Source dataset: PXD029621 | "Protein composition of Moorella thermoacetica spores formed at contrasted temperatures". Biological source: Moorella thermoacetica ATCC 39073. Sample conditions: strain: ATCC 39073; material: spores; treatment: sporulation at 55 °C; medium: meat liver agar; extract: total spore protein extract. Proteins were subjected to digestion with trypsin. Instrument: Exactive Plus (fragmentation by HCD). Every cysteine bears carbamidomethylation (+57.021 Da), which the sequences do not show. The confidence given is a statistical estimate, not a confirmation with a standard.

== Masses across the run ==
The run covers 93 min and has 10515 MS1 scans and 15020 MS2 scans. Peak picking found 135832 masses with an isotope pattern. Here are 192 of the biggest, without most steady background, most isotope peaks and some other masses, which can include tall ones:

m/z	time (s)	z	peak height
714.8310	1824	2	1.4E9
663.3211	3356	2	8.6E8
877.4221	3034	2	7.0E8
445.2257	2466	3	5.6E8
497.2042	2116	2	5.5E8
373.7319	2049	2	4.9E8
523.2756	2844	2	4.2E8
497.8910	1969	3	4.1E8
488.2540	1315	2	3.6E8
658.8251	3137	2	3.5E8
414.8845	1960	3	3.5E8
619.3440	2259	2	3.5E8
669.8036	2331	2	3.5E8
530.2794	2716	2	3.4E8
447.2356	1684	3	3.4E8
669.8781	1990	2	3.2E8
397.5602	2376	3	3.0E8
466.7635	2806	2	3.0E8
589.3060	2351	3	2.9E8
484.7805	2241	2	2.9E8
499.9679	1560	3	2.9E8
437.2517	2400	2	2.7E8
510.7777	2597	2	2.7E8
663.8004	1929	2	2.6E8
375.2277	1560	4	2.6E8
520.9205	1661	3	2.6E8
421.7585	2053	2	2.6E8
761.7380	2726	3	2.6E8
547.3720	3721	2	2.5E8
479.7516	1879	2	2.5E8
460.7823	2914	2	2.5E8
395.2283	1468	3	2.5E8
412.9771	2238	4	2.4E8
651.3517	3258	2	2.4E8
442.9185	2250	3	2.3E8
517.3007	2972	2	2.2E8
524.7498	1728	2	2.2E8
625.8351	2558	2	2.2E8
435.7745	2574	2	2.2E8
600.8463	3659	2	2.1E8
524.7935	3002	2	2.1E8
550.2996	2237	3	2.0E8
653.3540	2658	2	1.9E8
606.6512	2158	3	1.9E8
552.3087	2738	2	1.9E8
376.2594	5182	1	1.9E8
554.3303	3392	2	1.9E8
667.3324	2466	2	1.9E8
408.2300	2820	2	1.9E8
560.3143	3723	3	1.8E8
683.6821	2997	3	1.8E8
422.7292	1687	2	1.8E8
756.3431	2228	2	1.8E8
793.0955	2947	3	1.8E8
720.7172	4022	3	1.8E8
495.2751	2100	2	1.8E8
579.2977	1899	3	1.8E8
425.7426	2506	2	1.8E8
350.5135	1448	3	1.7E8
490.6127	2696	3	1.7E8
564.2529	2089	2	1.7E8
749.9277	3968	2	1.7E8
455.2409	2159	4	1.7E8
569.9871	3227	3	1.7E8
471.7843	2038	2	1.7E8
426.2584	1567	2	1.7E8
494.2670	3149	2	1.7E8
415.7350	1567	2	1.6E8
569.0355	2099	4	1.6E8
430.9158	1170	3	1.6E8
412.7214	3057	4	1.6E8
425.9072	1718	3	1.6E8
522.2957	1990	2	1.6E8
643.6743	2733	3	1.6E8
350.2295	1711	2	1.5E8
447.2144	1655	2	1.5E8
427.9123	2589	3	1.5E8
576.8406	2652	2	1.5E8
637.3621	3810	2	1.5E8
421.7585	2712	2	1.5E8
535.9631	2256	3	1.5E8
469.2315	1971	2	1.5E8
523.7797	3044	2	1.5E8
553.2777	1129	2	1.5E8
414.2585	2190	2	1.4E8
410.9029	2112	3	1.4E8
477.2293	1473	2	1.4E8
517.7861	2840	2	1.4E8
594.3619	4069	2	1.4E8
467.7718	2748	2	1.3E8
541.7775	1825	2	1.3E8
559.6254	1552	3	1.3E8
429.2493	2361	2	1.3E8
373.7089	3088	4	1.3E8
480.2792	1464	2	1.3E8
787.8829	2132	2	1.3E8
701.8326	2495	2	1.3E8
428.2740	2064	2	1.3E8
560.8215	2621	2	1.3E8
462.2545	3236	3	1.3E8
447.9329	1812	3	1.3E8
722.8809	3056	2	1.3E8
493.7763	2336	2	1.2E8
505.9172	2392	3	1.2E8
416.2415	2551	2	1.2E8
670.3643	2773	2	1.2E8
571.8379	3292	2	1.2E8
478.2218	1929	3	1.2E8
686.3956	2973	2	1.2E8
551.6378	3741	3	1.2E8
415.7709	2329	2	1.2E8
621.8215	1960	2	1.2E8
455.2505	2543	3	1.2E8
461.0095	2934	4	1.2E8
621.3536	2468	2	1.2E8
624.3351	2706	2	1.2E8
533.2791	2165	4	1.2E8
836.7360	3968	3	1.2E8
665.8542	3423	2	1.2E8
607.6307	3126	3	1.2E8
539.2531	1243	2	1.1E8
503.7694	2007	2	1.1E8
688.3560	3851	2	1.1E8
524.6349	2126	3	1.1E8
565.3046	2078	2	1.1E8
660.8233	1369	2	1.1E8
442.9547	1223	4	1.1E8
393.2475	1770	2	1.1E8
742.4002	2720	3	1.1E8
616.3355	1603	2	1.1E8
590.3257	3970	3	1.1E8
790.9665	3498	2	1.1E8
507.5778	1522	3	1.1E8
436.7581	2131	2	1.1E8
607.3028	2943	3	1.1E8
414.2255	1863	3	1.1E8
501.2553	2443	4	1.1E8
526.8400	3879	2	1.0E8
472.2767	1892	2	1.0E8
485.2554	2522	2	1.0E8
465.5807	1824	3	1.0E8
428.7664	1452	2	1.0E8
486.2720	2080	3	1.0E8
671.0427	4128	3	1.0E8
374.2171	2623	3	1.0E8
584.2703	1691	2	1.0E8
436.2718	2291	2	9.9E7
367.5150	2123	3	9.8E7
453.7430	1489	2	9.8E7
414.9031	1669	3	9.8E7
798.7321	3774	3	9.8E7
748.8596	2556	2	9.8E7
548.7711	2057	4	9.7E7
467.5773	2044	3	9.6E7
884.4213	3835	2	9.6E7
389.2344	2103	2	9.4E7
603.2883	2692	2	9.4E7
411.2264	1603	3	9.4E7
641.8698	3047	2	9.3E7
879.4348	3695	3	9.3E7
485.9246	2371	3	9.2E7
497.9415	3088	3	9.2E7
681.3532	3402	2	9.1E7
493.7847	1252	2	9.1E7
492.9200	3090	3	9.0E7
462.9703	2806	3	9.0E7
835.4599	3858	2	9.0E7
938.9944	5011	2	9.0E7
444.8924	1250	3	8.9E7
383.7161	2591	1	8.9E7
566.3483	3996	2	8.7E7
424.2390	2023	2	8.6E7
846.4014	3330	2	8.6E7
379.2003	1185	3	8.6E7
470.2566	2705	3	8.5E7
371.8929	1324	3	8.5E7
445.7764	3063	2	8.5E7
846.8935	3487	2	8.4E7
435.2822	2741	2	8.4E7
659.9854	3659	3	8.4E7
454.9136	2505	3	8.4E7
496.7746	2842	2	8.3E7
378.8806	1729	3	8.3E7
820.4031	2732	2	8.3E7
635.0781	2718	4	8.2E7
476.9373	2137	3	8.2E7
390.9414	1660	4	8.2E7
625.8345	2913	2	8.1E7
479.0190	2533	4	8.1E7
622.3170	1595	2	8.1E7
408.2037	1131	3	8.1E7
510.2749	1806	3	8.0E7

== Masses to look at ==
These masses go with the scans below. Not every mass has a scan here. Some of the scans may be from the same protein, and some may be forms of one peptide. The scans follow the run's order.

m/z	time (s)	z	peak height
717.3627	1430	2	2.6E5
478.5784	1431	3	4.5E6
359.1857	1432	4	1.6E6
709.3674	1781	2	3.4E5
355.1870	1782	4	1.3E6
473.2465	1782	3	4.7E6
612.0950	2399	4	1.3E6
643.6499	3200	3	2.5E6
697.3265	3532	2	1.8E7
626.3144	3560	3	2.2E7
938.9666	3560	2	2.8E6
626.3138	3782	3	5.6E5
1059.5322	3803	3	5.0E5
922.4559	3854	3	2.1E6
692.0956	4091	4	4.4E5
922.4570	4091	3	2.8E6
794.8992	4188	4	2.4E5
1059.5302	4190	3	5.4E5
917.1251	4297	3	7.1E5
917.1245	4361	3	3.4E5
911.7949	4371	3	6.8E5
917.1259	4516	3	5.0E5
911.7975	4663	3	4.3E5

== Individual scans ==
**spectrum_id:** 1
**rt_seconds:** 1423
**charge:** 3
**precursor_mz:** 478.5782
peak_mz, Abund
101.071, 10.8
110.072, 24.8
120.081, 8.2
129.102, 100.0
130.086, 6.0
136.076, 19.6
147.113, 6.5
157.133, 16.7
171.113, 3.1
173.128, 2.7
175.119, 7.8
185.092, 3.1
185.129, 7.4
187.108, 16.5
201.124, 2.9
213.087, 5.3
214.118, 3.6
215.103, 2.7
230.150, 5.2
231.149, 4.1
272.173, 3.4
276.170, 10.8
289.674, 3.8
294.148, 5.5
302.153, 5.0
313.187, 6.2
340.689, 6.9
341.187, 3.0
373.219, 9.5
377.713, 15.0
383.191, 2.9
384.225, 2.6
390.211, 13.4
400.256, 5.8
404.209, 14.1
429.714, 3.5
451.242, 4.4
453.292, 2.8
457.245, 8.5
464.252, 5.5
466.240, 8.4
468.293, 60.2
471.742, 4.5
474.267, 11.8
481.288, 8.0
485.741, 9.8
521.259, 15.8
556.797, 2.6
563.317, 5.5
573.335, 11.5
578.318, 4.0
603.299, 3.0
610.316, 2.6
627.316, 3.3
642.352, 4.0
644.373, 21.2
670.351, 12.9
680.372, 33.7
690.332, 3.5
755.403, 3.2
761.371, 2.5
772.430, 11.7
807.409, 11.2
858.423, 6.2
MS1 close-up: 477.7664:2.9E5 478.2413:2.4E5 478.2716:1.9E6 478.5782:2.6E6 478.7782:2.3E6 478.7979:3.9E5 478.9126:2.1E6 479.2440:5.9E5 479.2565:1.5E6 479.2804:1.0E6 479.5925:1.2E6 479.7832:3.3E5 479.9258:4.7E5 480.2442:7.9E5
Fragment annotation:
mz,ion
147.113,y1 +K
294.148,y2 +M[+15.9949]
464.252,y4 +AV
627.316,y5 +Y
610.316,y10^2
215.103,b2 +DV
670.351,b6
807.409,b7 +H
404.209,b7^2
485.741,b8^2 +Y
521.259,b9^2 +A
129.102,y1-H2O
130.086,y1-NH3
230.150,y2-CH4SO
400.256,y4-CH4SO
563.317,y5-CH4SO
578.318,y10-CH4SO^2
187.108,a2
642.352,a6
457.245,precursor-CH4SO^3
110.072,imm. H
136.076,imm. Y
Candidates: {"DVIRGEHYAVM[+15.9949]K": "confident, 99%"}

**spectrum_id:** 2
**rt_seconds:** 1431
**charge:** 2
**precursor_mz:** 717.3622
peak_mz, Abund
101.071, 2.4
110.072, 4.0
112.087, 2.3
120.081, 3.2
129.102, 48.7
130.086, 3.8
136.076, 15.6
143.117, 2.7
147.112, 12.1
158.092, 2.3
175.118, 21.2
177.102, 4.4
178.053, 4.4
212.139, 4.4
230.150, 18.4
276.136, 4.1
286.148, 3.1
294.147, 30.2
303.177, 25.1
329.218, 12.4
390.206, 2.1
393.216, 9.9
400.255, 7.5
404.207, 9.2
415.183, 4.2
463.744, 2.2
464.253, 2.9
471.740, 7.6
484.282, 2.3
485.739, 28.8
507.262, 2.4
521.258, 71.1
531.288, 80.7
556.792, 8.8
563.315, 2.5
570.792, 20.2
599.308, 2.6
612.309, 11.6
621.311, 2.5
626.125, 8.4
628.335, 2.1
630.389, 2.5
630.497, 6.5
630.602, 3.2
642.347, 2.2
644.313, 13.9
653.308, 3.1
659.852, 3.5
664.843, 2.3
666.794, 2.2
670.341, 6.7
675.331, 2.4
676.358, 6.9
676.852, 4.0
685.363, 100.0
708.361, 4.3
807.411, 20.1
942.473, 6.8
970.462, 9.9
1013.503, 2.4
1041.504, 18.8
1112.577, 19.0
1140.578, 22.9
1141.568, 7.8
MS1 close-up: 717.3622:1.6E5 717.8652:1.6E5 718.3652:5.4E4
Same neutral mass as scan 1, in a different charge state and at about the same time. Shared peaks include that scan's b6, b7, b7^2, b8^2, b9^2, y1, y2 and y4.
Fragment annotation:
mz,ion
147.112,y1 +K
294.147,y2 +M[+15.9949]
393.216,y3 +V
464.253,y4 +A
659.852,y11^2
484.282,b4
670.341,b6 +GE
807.411,b7 +H
404.207,b7^2
970.462,b8 +Y
485.739,b8^2
1041.504,b9 +A
521.258,b9^2
1140.578,b10 +V
570.792,b10^2
644.313,b11^2 +M[+15.9949]
129.102,y1-H2O
130.086,y1-NH3
230.150,y2-CH4SO
276.136,y2-H2O
329.218,y3-CH4SO
400.255,y4-CH4SO
563.315,y5-CH4SO
942.473,a8
1112.577,a10
685.363,precursor-CH4SO^2
708.361,precursor-H2O^2
110.072,imm. H
112.087,imm. R-NH3
136.076,imm. Y
Candidates: {"DVIRGEHYAVM[+15.9949]K": "confident, 99%"}

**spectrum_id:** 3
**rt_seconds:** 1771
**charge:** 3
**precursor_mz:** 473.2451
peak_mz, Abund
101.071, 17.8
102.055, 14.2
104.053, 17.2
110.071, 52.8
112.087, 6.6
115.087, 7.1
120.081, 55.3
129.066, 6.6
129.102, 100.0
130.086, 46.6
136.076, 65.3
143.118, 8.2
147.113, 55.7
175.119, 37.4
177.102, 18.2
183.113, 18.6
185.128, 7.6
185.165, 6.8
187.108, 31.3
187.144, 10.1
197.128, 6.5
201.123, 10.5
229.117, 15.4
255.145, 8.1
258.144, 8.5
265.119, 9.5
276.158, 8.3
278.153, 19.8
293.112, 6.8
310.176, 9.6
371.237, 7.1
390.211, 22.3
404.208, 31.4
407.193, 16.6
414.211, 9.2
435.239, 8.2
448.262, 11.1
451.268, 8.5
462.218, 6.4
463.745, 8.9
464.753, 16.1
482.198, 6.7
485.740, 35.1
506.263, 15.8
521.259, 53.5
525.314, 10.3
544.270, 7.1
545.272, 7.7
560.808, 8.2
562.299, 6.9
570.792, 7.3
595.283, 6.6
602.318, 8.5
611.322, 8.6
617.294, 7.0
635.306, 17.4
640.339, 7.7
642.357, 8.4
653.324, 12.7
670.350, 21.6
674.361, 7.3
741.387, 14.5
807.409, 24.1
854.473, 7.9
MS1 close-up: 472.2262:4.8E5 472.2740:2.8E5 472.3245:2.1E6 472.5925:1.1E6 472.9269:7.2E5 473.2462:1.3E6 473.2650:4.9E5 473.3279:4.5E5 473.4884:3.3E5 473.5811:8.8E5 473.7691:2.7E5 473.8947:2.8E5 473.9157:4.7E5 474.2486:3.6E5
Compared with scan 2, this peptide measures about 16.00 Da lighter. Recurring here: scan 2's b6, b7, b7^2, b8^2, b9^2, b10^2 and y1. Shifted by that mass: scan 2's y2 to 278.153, y4 to 448.262.
Fragment annotation:
mz,ion
147.113,y1 +K
278.153,y2 +M
448.262,y4 +AV
611.322,y5 +Y
602.318,y10^2
670.350,b6
807.409,b7 +H
404.208,b7^2
485.740,b8^2 +Y
521.259,b9^2 +A
570.792,b10^2 +V
129.102,y1-H2O
130.086,y1-NH3
310.176,b3-H2O
653.324,b6-NH3
187.108,a2
642.357,a6
102.055,imm. E
104.053,imm. M
110.071,imm. H
112.087,imm. R-NH3
136.076,imm. Y
Candidates: {"DVIRGEHYAVMK": "confident, 99%"}
Likely also present: KTGFQITDHQLK (3+, m/z 472.59): y4 525.314, b5 562.299, y5 640.339, y6 741.387, y7 854.473

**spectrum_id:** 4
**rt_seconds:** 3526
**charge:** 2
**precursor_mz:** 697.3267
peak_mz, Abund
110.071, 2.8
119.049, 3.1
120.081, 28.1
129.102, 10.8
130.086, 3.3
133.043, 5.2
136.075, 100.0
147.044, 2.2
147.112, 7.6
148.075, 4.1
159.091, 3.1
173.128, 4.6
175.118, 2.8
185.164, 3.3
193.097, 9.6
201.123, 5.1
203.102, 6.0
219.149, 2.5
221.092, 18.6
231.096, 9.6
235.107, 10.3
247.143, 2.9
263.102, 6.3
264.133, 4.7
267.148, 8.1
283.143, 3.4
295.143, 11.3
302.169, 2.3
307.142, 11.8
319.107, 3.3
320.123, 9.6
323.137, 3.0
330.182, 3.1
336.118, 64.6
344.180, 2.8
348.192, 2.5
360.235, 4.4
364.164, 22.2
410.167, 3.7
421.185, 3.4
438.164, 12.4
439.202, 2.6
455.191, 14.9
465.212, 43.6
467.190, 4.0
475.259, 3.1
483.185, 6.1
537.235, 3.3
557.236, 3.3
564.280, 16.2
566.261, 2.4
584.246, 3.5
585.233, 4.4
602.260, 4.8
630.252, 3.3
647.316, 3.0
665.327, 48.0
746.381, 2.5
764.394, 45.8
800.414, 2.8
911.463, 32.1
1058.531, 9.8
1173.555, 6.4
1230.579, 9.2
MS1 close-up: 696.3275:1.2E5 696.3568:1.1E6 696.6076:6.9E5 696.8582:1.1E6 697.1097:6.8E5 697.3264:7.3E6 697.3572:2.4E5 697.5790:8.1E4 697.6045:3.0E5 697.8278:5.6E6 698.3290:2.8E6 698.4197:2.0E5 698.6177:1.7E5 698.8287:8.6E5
Fragment annotation:
mz,ion
147.112,y1 +K
307.142,y2 +C
364.164,y3 +G
465.212,y4 +T
564.280,y5 +V
665.327,y6 +T
764.394,y7 +V
911.463,y8 +F
1058.531,y9 +F
1173.555,y10 +D
1230.579,y11 +G
221.092,b2 +YG
336.118,b3 +D
483.185,b4 +F
630.252,b5 +F
129.102,y1-H2O
130.086,y1-NH3
647.316,y6-H2O
746.381,y7-H2O
193.097,a2
455.191,a4
602.260,a5
173.128,int. VT-CO
201.123,int. VT
219.149,int. FV-CO
235.107,int. DF-CO
247.143,int. FV
263.102,int. DF
267.148,int. FF-CO
295.143,int. FF
302.169,int. TVT
319.107,int. TGC
320.123,int. GDF
330.182,int. FVT-H2O
348.192,int. FVT
410.167,int. DFF
467.190,int. GDFF
120.081,imm. F
133.043,imm. C(cam)
136.075,imm. Y
Candidates: {"YGDFFVTVTGCK": "confident, 99%"}

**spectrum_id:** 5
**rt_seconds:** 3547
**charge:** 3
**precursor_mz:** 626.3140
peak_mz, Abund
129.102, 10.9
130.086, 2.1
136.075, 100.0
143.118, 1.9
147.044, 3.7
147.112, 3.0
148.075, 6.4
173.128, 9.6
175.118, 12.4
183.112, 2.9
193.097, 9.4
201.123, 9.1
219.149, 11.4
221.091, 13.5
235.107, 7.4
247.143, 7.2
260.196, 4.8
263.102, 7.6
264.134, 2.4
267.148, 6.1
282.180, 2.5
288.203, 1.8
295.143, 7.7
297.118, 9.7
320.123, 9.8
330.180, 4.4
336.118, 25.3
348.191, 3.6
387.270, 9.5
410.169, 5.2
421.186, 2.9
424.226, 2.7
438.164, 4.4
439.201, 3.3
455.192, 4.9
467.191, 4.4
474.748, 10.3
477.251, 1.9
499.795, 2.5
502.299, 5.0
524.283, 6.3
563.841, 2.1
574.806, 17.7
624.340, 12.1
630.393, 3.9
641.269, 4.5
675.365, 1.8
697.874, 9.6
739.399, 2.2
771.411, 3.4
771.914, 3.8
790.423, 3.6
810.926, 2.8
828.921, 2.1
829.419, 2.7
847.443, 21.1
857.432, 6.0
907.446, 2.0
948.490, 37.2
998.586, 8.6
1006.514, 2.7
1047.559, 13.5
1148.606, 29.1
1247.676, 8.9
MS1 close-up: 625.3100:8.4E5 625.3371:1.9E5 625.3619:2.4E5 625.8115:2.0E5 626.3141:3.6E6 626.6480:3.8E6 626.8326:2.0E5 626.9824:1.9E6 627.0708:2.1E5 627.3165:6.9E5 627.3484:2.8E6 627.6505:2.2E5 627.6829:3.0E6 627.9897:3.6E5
Compared with scan 4, the neutral mass is about 483.28 Da heavier. Recurring here: that scan's b2 and b3. Moved by the same mass: scan 4's y1 to 630.393 (y5 here), y2 to 790.423 (y6 here), y3 to 847.443 (y7 here), y4 to 948.490 (y8 here), y5 to 1047.559 (y9 here).
Fragment annotation:
mz,ion
175.118,y1 +R
288.203,y2 +I
387.270,y3 +V
502.299,y4 +D
630.393,y5 +K
790.423,y6 +C
847.443,y7 +G
424.226,y7^2
948.490,y8 +T
474.748,y8^2
1047.559,y9 +V
524.283,y9^2
1148.606,y10 +T
574.806,y10^2
1247.676,y11 +V
624.340,y11^2
697.874,y12^2 +F
771.411,y13^2 +F
828.921,y14^2 +D
857.432,y15^2 +G
221.091,b2 +YG
336.118,b3 +D
193.097,a2
173.128,int. VT-CO
183.112,int. VT-H2O
201.123,int. VT
219.149,int. FV-CO
235.107,int. DF-CO
247.143,int. FV
263.102,int. DF
267.148,int. FF-CO
295.143,int. FF
320.123,int. GDF
330.180,int. FVT-H2O
348.191,int. FVT
410.169,int. DFF
467.191,int. GDFF
136.075,imm. Y
771.914,y13^2 iso1
829.419,y14^2 iso1
Candidates: {"YGDFFVTVTGCKDVIR": "confident, 99%"}

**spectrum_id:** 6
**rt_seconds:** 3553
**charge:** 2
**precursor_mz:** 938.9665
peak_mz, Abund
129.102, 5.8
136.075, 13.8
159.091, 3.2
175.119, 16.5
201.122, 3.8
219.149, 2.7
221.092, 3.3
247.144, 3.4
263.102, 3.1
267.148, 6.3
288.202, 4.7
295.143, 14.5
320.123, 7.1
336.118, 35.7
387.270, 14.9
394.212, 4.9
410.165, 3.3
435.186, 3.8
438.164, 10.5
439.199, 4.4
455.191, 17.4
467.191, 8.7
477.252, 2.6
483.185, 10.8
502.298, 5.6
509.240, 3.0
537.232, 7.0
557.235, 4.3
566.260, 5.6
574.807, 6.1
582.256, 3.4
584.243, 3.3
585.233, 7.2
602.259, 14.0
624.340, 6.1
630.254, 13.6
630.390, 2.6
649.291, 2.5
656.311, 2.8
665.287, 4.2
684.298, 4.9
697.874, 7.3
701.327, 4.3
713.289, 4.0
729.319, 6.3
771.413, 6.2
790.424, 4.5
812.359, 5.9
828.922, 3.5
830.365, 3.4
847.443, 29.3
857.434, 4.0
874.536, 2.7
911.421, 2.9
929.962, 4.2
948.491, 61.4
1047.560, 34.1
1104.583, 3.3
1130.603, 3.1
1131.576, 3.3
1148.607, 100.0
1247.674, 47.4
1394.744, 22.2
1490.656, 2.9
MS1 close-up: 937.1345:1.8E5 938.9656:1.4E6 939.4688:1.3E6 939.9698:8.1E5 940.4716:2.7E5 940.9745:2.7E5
Same neutral mass as scan 5, in a different charge state and at about the same time. The peaks in common include that scan's y10, y10^2, y11, y11^2, y12^2, y13^2, y14^2 and y15^2.
Fragment annotation:
mz,ion
175.119,y1 +R
288.202,y2 +I
387.270,y3 +V
502.298,y4 +D
630.390,y5 +K
790.424,y6 +C
847.443,y7 +G
948.491,y8 +T
1047.560,y9 +V
1148.607,y10 +T
574.807,y10^2
1247.674,y11 +V
624.340,y11^2
1394.744,y12 +F
697.874,y12^2
771.413,y13^2 +F
828.922,y14^2 +D
857.434,y15^2 +G
221.092,b2 +YG
336.118,b3 +D
483.185,b4 +F
630.254,b5 +F
729.319,b6 +V
830.365,b7 +T
1490.656,b13
1130.603,y10-H2O
1131.576,y10-NH3
812.359,b7-H2O
911.421,b8-H2O
455.191,a4
602.259,a5
701.327,a6
929.962,precursor-H2O^2
201.122,int. VT
219.149,int. FV-CO
247.144,int. FV
263.102,int. DF
267.148,int. FF-CO
295.143,int. FF
320.123,int. GDF
394.212,int. FFV
467.191,int. GDFF
509.240,int. DFFV
136.075,imm. Y
Candidates: {"YGDFFVTVTGCKDVIR": "confident, 99%"}

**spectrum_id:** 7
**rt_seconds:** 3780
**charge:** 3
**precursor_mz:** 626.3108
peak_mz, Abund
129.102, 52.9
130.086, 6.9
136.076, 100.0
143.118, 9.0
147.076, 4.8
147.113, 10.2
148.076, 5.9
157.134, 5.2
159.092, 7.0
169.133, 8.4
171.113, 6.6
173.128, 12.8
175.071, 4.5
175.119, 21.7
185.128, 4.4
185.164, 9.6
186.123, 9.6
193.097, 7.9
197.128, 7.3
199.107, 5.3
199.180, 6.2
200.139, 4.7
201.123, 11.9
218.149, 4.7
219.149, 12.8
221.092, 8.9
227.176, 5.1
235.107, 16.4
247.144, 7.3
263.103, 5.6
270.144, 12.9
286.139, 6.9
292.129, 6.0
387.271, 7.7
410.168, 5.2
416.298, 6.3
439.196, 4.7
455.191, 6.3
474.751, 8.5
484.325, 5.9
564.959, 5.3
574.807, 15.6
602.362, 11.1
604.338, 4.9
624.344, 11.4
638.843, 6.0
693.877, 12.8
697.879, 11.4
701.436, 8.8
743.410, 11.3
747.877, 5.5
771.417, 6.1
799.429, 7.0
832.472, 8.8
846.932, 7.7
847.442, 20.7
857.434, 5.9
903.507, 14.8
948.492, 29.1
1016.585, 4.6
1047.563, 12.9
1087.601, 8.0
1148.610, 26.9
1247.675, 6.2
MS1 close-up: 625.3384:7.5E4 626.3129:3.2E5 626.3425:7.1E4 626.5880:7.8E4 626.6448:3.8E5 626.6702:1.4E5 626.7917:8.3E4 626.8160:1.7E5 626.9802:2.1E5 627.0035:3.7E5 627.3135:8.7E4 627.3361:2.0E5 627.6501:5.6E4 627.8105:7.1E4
The same neutral mass as scan 6, at another charge, but 4 min later. The peaks in common include that scan's y9, y10, y10^2, y11, y11^2, y12^2, y13^2 and y15^2.
Fragment annotation:
mz,ion
175.119,y1 +R
387.271,y3 +VI
847.442,y7
948.492,y8 +T
474.751,y8^2
1047.563,y9 +V
1148.610,y10 +T
574.807,y10^2
1247.675,y11 +V
624.344,y11^2
697.879,y12^2 +F
771.417,y13^2 +F
857.434,y15^2 +GD
221.092,b2 +YG
193.097,a2
173.128,int. VT-CO
201.123,int. VT
219.149,int. FV-CO
235.107,int. DF-CO
247.144,int. FV
263.103,int. DF
410.168,int. DFF
136.076,imm. Y
Candidates: {"YGDFFVTVTGCKDVIR": "confident, 99%"}

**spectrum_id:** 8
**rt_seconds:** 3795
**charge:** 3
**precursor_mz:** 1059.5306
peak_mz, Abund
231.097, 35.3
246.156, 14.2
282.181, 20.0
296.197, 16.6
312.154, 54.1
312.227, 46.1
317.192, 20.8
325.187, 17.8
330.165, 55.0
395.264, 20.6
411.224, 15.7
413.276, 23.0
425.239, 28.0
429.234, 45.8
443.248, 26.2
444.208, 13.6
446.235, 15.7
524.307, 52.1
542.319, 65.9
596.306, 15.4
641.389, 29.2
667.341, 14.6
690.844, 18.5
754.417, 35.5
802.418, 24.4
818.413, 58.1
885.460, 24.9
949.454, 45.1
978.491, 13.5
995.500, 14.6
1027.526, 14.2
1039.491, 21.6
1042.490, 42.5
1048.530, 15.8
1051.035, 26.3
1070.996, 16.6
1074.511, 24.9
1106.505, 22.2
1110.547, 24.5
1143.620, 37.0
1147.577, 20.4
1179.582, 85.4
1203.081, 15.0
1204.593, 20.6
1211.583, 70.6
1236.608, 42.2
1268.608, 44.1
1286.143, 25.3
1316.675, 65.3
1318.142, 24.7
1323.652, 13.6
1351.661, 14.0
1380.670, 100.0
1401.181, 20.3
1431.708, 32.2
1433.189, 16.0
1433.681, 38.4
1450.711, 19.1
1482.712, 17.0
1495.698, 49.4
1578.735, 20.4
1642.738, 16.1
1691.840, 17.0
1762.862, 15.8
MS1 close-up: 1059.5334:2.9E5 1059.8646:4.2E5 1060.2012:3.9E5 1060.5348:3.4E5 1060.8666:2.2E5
Fragment annotation:
mz,ion
246.156,y2 +AR
317.192,y3 +A
446.235,y4 +E
818.413,y7 +PM[+15.9949]K
949.454,y8 +M
1048.530,y9 +V
1323.652,y11 +FQ
1380.670,y12 +G
690.844,y12^2
1495.698,y13 +D
1642.738,y14 +M[+15.9949]
1070.996,y19^2
1106.505,y20^2 +A
1211.583,y22^2 +PI
1268.608,y23^2 +N
1318.142,y24^2 +V
1433.189,y26^2 +TE
1482.712,y27^2 +V
312.227,b3 +VIV
413.276,b4 +T
542.319,b5 +E
641.389,b6 +V
754.417,y7-CH4SO
885.460,y8-CH4SO
1316.675,y12-CH4SO
1431.708,y13-CH4SO
1578.735,y14-CH4SO
1762.862,y16-CH4SO
1074.511,y20-CH4SO^2
1179.582,y22-CH4SO^2
1203.081,y22-NH3^2
1236.608,y23-CH4SO^2
1286.143,y24-CH4SO^2
1401.181,y26-CH4SO^2
1450.711,y27-CH4SO^2
395.264,b4-H2O
524.307,b5-H2O
231.097,int. TE
282.181,int. PIA
312.154,int. VTE-H2O
325.187,int. NPI
330.165,int. VTE
429.234,int. VTEV
443.248,int. IVTE
444.208,int. TEVN
596.306,int. PIAANE
1433.681,y26^2 iso1
Candidates: {"VIVTEVNPIAANEALM[+15.9949]DGFQVMPM[+15.9949]KEAAR": "likely, 80%", "VIVTEVNPIAANEALM[+15.9949]DGFQVM[+15.9949]PMKEAAR": "unlikely, 15%"}
The fragments leave the site open.

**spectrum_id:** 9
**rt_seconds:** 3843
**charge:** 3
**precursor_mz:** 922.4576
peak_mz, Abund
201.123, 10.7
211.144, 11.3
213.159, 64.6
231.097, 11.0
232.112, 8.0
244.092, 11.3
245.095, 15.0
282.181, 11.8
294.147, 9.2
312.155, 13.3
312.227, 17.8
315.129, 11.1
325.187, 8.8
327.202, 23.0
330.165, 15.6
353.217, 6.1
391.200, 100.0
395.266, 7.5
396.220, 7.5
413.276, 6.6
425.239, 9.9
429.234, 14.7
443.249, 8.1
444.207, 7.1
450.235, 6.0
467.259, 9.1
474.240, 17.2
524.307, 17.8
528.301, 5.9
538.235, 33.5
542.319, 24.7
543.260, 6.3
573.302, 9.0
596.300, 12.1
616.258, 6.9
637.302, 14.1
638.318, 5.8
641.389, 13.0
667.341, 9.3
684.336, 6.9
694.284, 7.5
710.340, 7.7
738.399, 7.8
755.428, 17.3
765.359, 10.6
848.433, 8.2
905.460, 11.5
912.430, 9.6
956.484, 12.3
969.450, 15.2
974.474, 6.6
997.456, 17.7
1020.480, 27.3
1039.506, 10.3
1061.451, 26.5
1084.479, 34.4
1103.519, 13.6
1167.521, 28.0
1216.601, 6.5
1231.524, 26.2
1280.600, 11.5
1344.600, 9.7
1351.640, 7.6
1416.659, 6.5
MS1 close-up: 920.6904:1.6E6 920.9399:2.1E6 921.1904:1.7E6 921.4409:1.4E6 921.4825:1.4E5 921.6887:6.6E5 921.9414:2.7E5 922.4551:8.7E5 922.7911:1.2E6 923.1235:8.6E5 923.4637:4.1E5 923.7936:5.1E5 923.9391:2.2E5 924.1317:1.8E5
Fragment annotation:
mz,ion
538.235,y4
637.302,y5 +V
765.359,y6 +Q
912.430,y7 +F
969.450,y8 +G
1084.479,y9 +D
1231.524,y10 +M[+15.9949]
616.258,y10^2
1344.600,y11 +L
213.159,b2 +VI
312.227,b3 +V
413.276,b4 +T
542.319,b5 +E
641.389,b6 +V
755.428,b7 +N
1167.521,y10-CH4SO
1280.600,y11-CH4SO
1351.640,y12-CH4SO
997.456,y18-NH3^2
1103.519,y20-H2O^2
395.266,b4-H2O
524.307,b5-H2O
738.399,b7-NH3
282.181,int. PIA
312.155,int. VTE-H2O
315.129,int. ANE
325.187,int. NPI
330.165,int. VTE
353.217,int. PIAA
396.220,int. NPIA
429.234,int. VTEV
443.249,int. IVTE
444.207,int. TEVN
467.259,int. PIAAN
596.300,int. PIAANE
Candidates: {"VIVTEVNPIAANEALM[+15.9949]DGFQVMPM[+31.9898]K": "possible, 50%", "VIVTEVNPIAANEALM[+15.9949]DGFQVM[+31.9898]PMK": "possible, 40%"}
The fragments leave the site open.

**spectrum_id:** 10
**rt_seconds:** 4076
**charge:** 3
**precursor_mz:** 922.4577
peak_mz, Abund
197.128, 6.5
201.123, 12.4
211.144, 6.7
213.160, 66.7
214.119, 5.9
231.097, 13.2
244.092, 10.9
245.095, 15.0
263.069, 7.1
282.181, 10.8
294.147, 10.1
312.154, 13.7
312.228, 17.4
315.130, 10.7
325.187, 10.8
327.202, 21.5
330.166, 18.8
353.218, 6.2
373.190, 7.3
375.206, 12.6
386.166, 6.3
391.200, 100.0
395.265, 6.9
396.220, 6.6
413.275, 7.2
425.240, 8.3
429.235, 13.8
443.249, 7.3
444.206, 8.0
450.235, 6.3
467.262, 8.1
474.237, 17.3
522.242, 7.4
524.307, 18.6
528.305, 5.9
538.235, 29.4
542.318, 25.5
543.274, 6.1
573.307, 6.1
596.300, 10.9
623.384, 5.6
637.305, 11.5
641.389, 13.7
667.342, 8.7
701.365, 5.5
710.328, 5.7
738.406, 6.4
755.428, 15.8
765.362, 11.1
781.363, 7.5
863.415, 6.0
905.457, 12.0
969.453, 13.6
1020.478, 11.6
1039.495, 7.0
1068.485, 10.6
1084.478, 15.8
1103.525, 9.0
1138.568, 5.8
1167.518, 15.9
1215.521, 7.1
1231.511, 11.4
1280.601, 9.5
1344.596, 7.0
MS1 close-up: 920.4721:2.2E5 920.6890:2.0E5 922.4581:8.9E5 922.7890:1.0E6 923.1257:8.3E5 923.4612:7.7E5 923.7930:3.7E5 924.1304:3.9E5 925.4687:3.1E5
Fragment annotation:
mz,ion
375.206,y3 +PMK
538.235,y4 +M[+31.9898]
637.305,y5 +V
765.362,y6 +Q
969.453,y8 +GF
1084.478,y9 +D
1231.511,y10 +M[+15.9949]
1344.596,y11 +L
213.160,b2 +VI
312.228,b3 +V
413.275,b4 +T
542.318,b5 +E
641.389,b6 +V
755.428,b7 +N
1167.518,y10-CH4SO
1280.601,y11-CH4SO
1103.525,y20-H2O^2
395.265,b4-H2O
524.307,b5-H2O
738.406,b7-NH3
282.181,int. PIA
312.154,int. VTE-H2O
315.130,int. ANE
325.187,int. NPI
330.166,int. VTE
353.218,int. PIAA
386.166,int. AANE
429.235,int. VTEV
443.249,int. IVTE
444.206,int. TEVN
467.262,int. PIAAN
596.300,int. PIAANE
Candidates: {"VIVTEVNPIAANEALM[+15.9949]DGFQVM[+31.9898]PMK": "probable, 90%"}

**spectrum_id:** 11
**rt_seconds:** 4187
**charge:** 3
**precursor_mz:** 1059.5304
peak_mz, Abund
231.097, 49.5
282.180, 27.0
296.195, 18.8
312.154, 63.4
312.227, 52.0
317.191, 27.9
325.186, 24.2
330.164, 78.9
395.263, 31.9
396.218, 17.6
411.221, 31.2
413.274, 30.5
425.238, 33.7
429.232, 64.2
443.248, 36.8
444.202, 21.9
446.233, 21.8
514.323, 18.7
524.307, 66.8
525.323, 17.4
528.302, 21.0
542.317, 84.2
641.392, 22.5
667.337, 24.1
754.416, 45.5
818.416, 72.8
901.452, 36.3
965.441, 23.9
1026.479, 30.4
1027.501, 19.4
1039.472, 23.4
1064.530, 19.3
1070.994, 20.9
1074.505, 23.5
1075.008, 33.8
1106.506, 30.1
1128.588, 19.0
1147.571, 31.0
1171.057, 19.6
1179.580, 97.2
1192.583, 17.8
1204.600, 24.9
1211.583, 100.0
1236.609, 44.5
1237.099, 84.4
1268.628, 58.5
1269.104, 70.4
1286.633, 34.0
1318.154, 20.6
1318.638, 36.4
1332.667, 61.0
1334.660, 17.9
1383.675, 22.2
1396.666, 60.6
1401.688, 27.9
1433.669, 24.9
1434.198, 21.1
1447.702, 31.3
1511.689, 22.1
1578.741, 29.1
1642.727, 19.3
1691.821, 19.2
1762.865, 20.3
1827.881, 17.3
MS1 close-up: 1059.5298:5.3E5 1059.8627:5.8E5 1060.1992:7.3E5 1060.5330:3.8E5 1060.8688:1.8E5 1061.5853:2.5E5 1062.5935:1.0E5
Compared with scan 10, the neutral mass is about 411.22 Da heavier. Shared peaks include scan 10's b3, b4, b5 and b6. Moved by the same mass: scan 10's y10 to 1642.727 (y14 here).
Fragment annotation:
mz,ion
317.191,y3 +AAR
446.233,y4 +E
818.416,y7 +PM[+15.9949]K
965.441,y8 +M[+15.9949]
1064.530,y9 +V
1192.583,y10 +Q
1396.666,y12 +GF
1511.689,y13 +D
1642.727,y14 +M
1070.994,y19^2
1106.506,y20^2 +A
1211.583,y22^2 +PI
1318.154,y24^2 +VN
312.227,b3 +VIV
413.274,b4 +T
542.317,b5 +E
641.392,b6 +V
754.416,y7-CH4SO
901.452,y8-CH4SO
1332.667,y12-CH4SO
1447.702,y13-CH4SO
1578.741,y14-CH4SO
1691.821,y15-CH4SO
1762.865,y16-CH4SO
1026.479,y18-H2O^2
1074.505,y20-CH4SO^2
1179.580,y22-CH4SO^2
395.263,b4-H2O
524.307,b5-H2O
514.323,a5
282.180,int. PIA
312.154,int. VTE-H2O
325.186,int. NPI
330.164,int. VTE
429.232,int. VTEV
443.248,int. IVTE
1075.008,y20-CH4SO^2 iso1
Candidates: {"VIVTEVNPIAANEALMDGFQVM[+15.9949]PM[+15.9949]KEAAR": "confident, 99%"}

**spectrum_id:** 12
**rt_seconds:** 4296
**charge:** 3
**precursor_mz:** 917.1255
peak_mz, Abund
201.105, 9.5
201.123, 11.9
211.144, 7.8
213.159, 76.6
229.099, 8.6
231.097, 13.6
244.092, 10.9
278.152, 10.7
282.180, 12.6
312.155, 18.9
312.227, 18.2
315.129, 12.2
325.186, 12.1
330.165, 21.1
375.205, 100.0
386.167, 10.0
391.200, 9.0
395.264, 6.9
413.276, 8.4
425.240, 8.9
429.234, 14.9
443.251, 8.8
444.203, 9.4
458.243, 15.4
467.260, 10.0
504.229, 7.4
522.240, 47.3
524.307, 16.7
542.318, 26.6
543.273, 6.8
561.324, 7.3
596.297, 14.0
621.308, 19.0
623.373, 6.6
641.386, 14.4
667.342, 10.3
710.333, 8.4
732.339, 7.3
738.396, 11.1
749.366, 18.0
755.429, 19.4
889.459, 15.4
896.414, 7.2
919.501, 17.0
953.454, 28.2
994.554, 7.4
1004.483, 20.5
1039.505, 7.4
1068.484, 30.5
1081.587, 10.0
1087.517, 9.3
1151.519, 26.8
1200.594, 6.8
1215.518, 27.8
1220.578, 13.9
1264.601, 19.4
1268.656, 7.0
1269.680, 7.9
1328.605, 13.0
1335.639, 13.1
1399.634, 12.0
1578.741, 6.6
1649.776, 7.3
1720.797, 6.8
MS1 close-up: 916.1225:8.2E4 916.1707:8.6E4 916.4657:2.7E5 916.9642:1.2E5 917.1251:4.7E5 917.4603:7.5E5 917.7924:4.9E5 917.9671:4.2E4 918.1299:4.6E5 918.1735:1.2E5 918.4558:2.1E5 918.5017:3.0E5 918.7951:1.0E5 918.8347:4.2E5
Relative to scan 10, the neutral mass is about 16.00 Da lighter. The peaks in common include scan 10's b2, b3, b4, b5, b6, b7 and y3. Moved by the same mass: scan 10's y4 to 522.240, y5 to 621.308, y6 to 749.366, y8 to 953.454, y9 to 1068.484.
Fragment annotation:
mz,ion
278.152,y2 +MK
375.205,y3 +P
522.240,y4 +M[+15.9949]
621.308,y5 +V
749.366,y6 +Q
953.454,y8 +GF
1068.484,y9 +D
1215.518,y10 +M[+15.9949]
1328.605,y11 +L
1399.634,y12 +A
213.159,b2 +VI
312.227,b3 +V
413.276,b4 +T
542.318,b5 +E
641.386,b6 +V
755.429,b7 +N
458.243,y4-CH4SO
504.229,y4-H2O
732.339,y6-NH3
889.459,y8-CH4SO
1004.483,y9-CH4SO
1151.519,y10-CH4SO
1264.601,y11-CH4SO
1335.639,y12-CH4SO
1720.797,y16-CH4SO
395.264,b4-H2O
524.307,b5-H2O
623.373,b6-H2O
738.396,b7-NH3
201.105,int. PM-CO
201.123,int. VT
211.144,int. PI
229.099,int. PM
231.097,int. TE
244.092,int. NE
282.180,int. PIA
312.155,int. VTE-H2O
315.129,int. ANE
325.186,int. NPI
330.165,int. VTE
386.167,int. AANE
429.234,int. VTEV
443.251,int. IVTE
467.260,int. PIAAN
Candidates: {"VIVTEVNPIAANEALM[+15.9949]DGFQVM[+15.9949]PMK": "confident, 98%"}

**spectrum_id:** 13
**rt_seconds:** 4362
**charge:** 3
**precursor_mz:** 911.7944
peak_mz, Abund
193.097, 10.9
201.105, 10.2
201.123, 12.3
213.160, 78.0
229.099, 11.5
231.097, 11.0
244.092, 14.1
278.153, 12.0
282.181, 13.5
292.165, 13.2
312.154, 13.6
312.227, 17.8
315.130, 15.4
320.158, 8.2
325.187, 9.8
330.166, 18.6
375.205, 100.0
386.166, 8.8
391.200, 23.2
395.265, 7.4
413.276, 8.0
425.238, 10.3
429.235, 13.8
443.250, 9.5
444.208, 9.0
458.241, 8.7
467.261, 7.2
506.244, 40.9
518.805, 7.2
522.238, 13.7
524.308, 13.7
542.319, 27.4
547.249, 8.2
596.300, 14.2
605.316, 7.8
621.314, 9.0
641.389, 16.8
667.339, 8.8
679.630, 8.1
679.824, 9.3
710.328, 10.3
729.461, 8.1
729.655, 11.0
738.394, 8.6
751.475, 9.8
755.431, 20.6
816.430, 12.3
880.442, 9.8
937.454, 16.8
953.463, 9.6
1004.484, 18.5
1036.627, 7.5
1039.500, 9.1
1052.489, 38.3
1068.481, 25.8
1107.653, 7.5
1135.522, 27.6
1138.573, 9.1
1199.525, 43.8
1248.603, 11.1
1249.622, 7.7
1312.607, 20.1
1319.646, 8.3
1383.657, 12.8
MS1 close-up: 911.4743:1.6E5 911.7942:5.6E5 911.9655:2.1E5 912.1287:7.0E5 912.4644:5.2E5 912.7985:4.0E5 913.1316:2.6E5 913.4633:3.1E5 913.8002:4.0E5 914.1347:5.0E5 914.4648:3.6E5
Compared with scan 12, this peptide measures about 15.99 Da lighter. Shared peaks include that scan's b2, b3, b4, b5, b6, b7, y2 and y3. Shifted by that mass: scan 12's y4 to 506.244, y5 to 605.316, y8 to 937.454, y9 to 1052.489, y10 to 1199.525.
Fragment annotation:
mz,ion
278.153,y2 +MK
375.205,y3 +P
506.244,y4 +M
605.316,y5 +V
880.442,y7 +FQ
937.454,y8 +G
1052.489,y9 +D
1199.525,y10 +M[+15.9949]
1312.607,y11 +L
1383.657,y12 +A
213.160,b2 +VI
312.227,b3 +V
413.276,b4 +T
542.319,b5 +E
641.389,b6 +V
755.431,b7 +N
1107.653,b11
1135.522,y10-CH4SO
1248.603,y11-CH4SO
1319.646,y12-CH4SO
395.265,b4-H2O
524.308,b5-H2O
738.394,b7-NH3
201.105,int. MP-CO
201.123,int. VT
229.099,int. MP
231.097,int. TE
244.092,int. NE
282.181,int. PIA
312.154,int. VTE-H2O
315.130,int. ANE
325.187,int. NPI
330.166,int. VTE
386.166,int. AANE
429.235,int. VTEV
443.250,int. IVTE
444.208,int. TEVN
467.261,int. PIAAN
596.300,int. PIAANE
Candidates: {"VIVTEVNPIAANEALM[+15.9949]DGFQVMPMK": "confident, 98%"}

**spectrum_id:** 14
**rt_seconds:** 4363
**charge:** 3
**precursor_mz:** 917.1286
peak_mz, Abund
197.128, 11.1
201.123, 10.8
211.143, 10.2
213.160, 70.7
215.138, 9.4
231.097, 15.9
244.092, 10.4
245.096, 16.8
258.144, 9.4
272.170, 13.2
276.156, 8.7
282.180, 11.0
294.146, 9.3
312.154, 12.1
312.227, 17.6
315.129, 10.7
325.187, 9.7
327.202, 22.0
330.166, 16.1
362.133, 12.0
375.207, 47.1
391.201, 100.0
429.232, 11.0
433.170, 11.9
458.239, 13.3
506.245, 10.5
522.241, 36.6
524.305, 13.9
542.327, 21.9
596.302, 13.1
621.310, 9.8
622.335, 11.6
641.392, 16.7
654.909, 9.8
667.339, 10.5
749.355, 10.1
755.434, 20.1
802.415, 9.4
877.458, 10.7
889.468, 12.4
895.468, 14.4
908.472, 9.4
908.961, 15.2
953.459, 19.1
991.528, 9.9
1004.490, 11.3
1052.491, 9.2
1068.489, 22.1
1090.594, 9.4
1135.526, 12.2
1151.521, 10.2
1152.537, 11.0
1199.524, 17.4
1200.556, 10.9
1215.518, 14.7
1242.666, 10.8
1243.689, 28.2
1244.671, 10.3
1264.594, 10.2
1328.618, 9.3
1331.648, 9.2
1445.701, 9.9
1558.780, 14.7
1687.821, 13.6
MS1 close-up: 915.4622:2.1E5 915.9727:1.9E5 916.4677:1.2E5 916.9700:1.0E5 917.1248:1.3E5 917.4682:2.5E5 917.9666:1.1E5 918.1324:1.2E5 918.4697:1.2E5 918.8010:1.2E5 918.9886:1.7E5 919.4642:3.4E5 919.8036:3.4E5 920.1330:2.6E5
Same precursor as scan 12. A modification may sit on another residue here, which would move the fragments between the two sites. Shared peaks include scan 12's b7, y4, y5, y6, y8, y9, y10 and y11.
Fragment annotation:
mz,ion
294.146,y2 +M[+15.9949]K
391.201,y3 +P
522.241,y4 +M
621.310,y5 +V
749.355,y6 +Q
953.459,y8 +GF
1068.489,y9 +D
1215.518,y10 +M[+15.9949]
1328.618,y11 +L
213.160,b2 +VI
312.227,b3 +V
542.327,b5 +TE
641.392,b6 +V
755.434,b7 +N
327.202,y3-CH4SO
1004.490,y9-CH4SO
1151.521,y10-CH4SO
524.305,b5-H2O
1090.594,b11-NH3
282.180,int. PIA
312.154,int. VTE-H2O
315.129,int. ANE
325.187,int. NPI
330.166,int. VTE
429.232,int. VTEV
506.245,int. FQVM
596.302,int. PIAANE
Candidates: {"VIVTEVNPIAANEALM[+15.9949]DGFQVMPM[+15.9949]K": "probable, 90%", "VIVTEVNPIAANEALM[+15.9949]DGFQVM[+15.9949]PMK": "unlikely, 5%"}
The fragments leave the site open.

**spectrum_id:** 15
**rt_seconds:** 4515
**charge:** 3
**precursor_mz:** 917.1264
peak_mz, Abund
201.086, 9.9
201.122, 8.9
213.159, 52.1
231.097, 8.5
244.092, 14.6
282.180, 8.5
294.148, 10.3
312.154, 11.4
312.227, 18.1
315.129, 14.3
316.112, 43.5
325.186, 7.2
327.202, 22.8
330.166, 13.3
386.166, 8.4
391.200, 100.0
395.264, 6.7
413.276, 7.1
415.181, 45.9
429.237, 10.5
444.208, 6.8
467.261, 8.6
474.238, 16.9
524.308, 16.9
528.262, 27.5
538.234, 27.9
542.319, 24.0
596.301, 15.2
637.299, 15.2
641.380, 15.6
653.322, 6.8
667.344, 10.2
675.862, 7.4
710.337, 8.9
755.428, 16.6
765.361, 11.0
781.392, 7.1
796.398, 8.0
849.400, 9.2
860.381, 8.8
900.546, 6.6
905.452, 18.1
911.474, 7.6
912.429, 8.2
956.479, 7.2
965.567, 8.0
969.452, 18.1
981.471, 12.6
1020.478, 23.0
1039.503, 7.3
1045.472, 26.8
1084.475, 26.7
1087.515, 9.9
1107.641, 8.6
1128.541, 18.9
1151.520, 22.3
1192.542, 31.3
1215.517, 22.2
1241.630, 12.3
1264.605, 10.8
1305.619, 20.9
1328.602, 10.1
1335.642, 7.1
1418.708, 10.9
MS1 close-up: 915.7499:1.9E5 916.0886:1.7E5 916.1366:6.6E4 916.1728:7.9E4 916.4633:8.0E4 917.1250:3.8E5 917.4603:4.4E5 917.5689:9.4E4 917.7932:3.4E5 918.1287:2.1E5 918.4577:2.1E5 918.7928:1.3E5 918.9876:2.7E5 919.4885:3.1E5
The same precursor as scan 12, but 4 min later. A modification may sit on another residue here, which would move the fragments between the two sites. Shared peaks include that scan's b2, b3, b4, b5, b6, b7, y10 and y11.
Fragment annotation:
mz,ion
294.148,y2 +M[+15.9949]K
391.200,y3 +P
538.234,y4 +M[+15.9949]
637.299,y5 +V
765.361,y6 +Q
912.429,y7 +F
969.452,y8 +G
1084.475,y9 +D
1215.517,y10 +M
1328.602,y11 +L
213.159,b2 +VI
312.227,b3 +V
413.276,b4 +T
542.319,b5 +E
641.380,b6 +V
755.428,b7 +N
965.567,b9 +PI
1107.641,b11 +AA
327.202,y3-CH4SO
474.238,y4-CH4SO
905.452,y8-CH4SO
1020.478,y9-CH4SO
1151.520,y10-CH4SO
1264.605,y11-CH4SO
1335.642,y12-CH4SO
395.264,b4-H2O
524.308,b5-H2O
201.086,int. EA
201.122,int. VT
231.097,int. TE
244.092,int. NE
282.180,int. PIA
312.154,int. VTE-H2O
315.129,int. ANE
325.186,int. NPI
330.166,int. VTE
386.166,int. AANE
429.237,int. VTEV
444.208,int. TEVN
467.261,int. PIAAN
596.301,int. PIAANE
Candidates: {"VIVTEVNPIAANEALMDGFQVM[+15.9949]PM[+15.9949]K": "confident, 99%"}

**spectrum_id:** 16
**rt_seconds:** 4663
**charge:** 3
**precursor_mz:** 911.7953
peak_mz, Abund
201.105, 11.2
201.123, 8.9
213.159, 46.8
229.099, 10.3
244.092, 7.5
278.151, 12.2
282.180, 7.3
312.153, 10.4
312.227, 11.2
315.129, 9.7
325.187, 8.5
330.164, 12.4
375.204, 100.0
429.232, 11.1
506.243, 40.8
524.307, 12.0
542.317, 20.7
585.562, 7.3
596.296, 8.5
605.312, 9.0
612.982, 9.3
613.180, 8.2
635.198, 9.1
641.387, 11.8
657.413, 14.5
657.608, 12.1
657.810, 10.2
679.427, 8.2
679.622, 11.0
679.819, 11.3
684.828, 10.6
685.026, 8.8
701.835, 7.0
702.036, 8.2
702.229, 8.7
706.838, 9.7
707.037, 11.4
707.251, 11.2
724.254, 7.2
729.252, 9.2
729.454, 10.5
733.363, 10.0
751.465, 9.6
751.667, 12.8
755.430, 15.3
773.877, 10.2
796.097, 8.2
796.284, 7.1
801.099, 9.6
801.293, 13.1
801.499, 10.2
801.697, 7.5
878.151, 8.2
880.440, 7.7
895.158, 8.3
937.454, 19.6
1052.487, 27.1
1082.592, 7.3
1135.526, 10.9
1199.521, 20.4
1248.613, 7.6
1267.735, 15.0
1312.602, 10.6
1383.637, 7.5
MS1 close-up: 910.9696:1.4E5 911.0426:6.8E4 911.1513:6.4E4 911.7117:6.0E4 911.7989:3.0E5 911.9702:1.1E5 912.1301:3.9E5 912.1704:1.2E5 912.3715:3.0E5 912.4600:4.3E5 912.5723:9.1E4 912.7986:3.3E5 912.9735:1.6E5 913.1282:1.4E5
The same precursor as scan 13, but 5 min later. Recurring here: scan 13's y4, y5, y7, y8, y9, y10, y11 and y12.
Fragment annotation:
mz,ion
278.151,y2 +MK
375.204,y3 +P
506.243,y4 +M
605.312,y5 +V
733.363,y6 +Q
880.440,y7 +F
937.454,y8 +G
1052.487,y9 +D
1199.521,y10 +M[+15.9949]
1312.602,y11 +L
1383.637,y12 +A
213.159,b2 +VI
312.227,b3 +V
542.317,b5 +TE
641.387,b6 +V
755.430,b7 +N
1135.526,y10-CH4SO
1248.613,y11-CH4SO
524.307,b5-H2O
201.105,int. MP-CO
201.123,int. VT
229.099,int. MP
244.092,int. NE
282.180,int. PIA
312.153,int. VTE-H2O
315.129,int. ANE
325.187,int. NPI
330.164,int. VTE
429.232,int. VTEV
Candidates: {"VIVTEVNPIAANEALM[+15.9949]DGFQVMPMK": "confident, 99%"}

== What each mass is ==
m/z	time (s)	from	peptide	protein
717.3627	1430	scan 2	DVIRGEHYAVM[+15.9949]K	ahcY
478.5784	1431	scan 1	DVIRGEHYAVM[+15.9949]K	ahcY
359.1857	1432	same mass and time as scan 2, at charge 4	DVIRGEHYAVM[+15.9949]K	ahcY
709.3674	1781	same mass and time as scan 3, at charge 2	DVIRGEHYAVMK	ahcY
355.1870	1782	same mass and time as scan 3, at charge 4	DVIRGEHYAVMK	ahcY
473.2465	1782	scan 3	DVIRGEHYAVMK	ahcY
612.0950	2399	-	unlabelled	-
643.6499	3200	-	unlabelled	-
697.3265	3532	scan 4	YGDFFVTVTGCK	ahcY
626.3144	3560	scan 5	YGDFFVTVTGCKDVIR	ahcY
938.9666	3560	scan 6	YGDFFVTVTGCKDVIR	ahcY
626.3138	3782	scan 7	YGDFFVTVTGCKDVIR	ahcY
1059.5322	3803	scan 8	VIVTEVNPIAANEALM[+15.9949]DGFQVMPM[+15.9949]KEAAR (site uncertain)	ahcY
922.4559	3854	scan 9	VIVTEVNPIAANEALM[+15.9949]DGFQVMPM[+31.9898]K (site uncertain)	ahcY
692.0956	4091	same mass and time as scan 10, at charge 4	VIVTEVNPIAANEALM[+15.9949]DGFQVM[+31.9898]PMK	ahcY
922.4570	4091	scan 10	VIVTEVNPIAANEALM[+15.9949]DGFQVM[+31.9898]PMK	ahcY
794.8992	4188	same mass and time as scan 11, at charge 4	VIVTEVNPIAANEALMDGFQVM[+15.9949]PM[+15.9949]KEAAR	ahcY
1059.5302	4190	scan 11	VIVTEVNPIAANEALMDGFQVM[+15.9949]PM[+15.9949]KEAAR	ahcY
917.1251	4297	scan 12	VIVTEVNPIAANEALM[+15.9949]DGFQVM[+15.9949]PMK	ahcY
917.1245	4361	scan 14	VIVTEVNPIAANEALM[+15.9949]DGFQVMPM[+15.9949]K (site uncertain)	ahcY
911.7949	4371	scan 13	VIVTEVNPIAANEALM[+15.9949]DGFQVMPMK	ahcY
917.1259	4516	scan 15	VIVTEVNPIAANEALMDGFQVM[+15.9949]PM[+15.9949]K	ahcY
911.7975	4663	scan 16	VIVTEVNPIAANEALM[+15.9949]DGFQVMPMK	ahcY

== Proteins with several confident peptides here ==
- Scans 1, 2, 3, 4, 5, 6, 7, 8, 9, 10, 11, 12, 13, 14, 15 and 16: 5 peptides of Adenosylhomocysteinase (ahcY, Q2RKL5). These scans cover residues 233-285 of its 417 residues.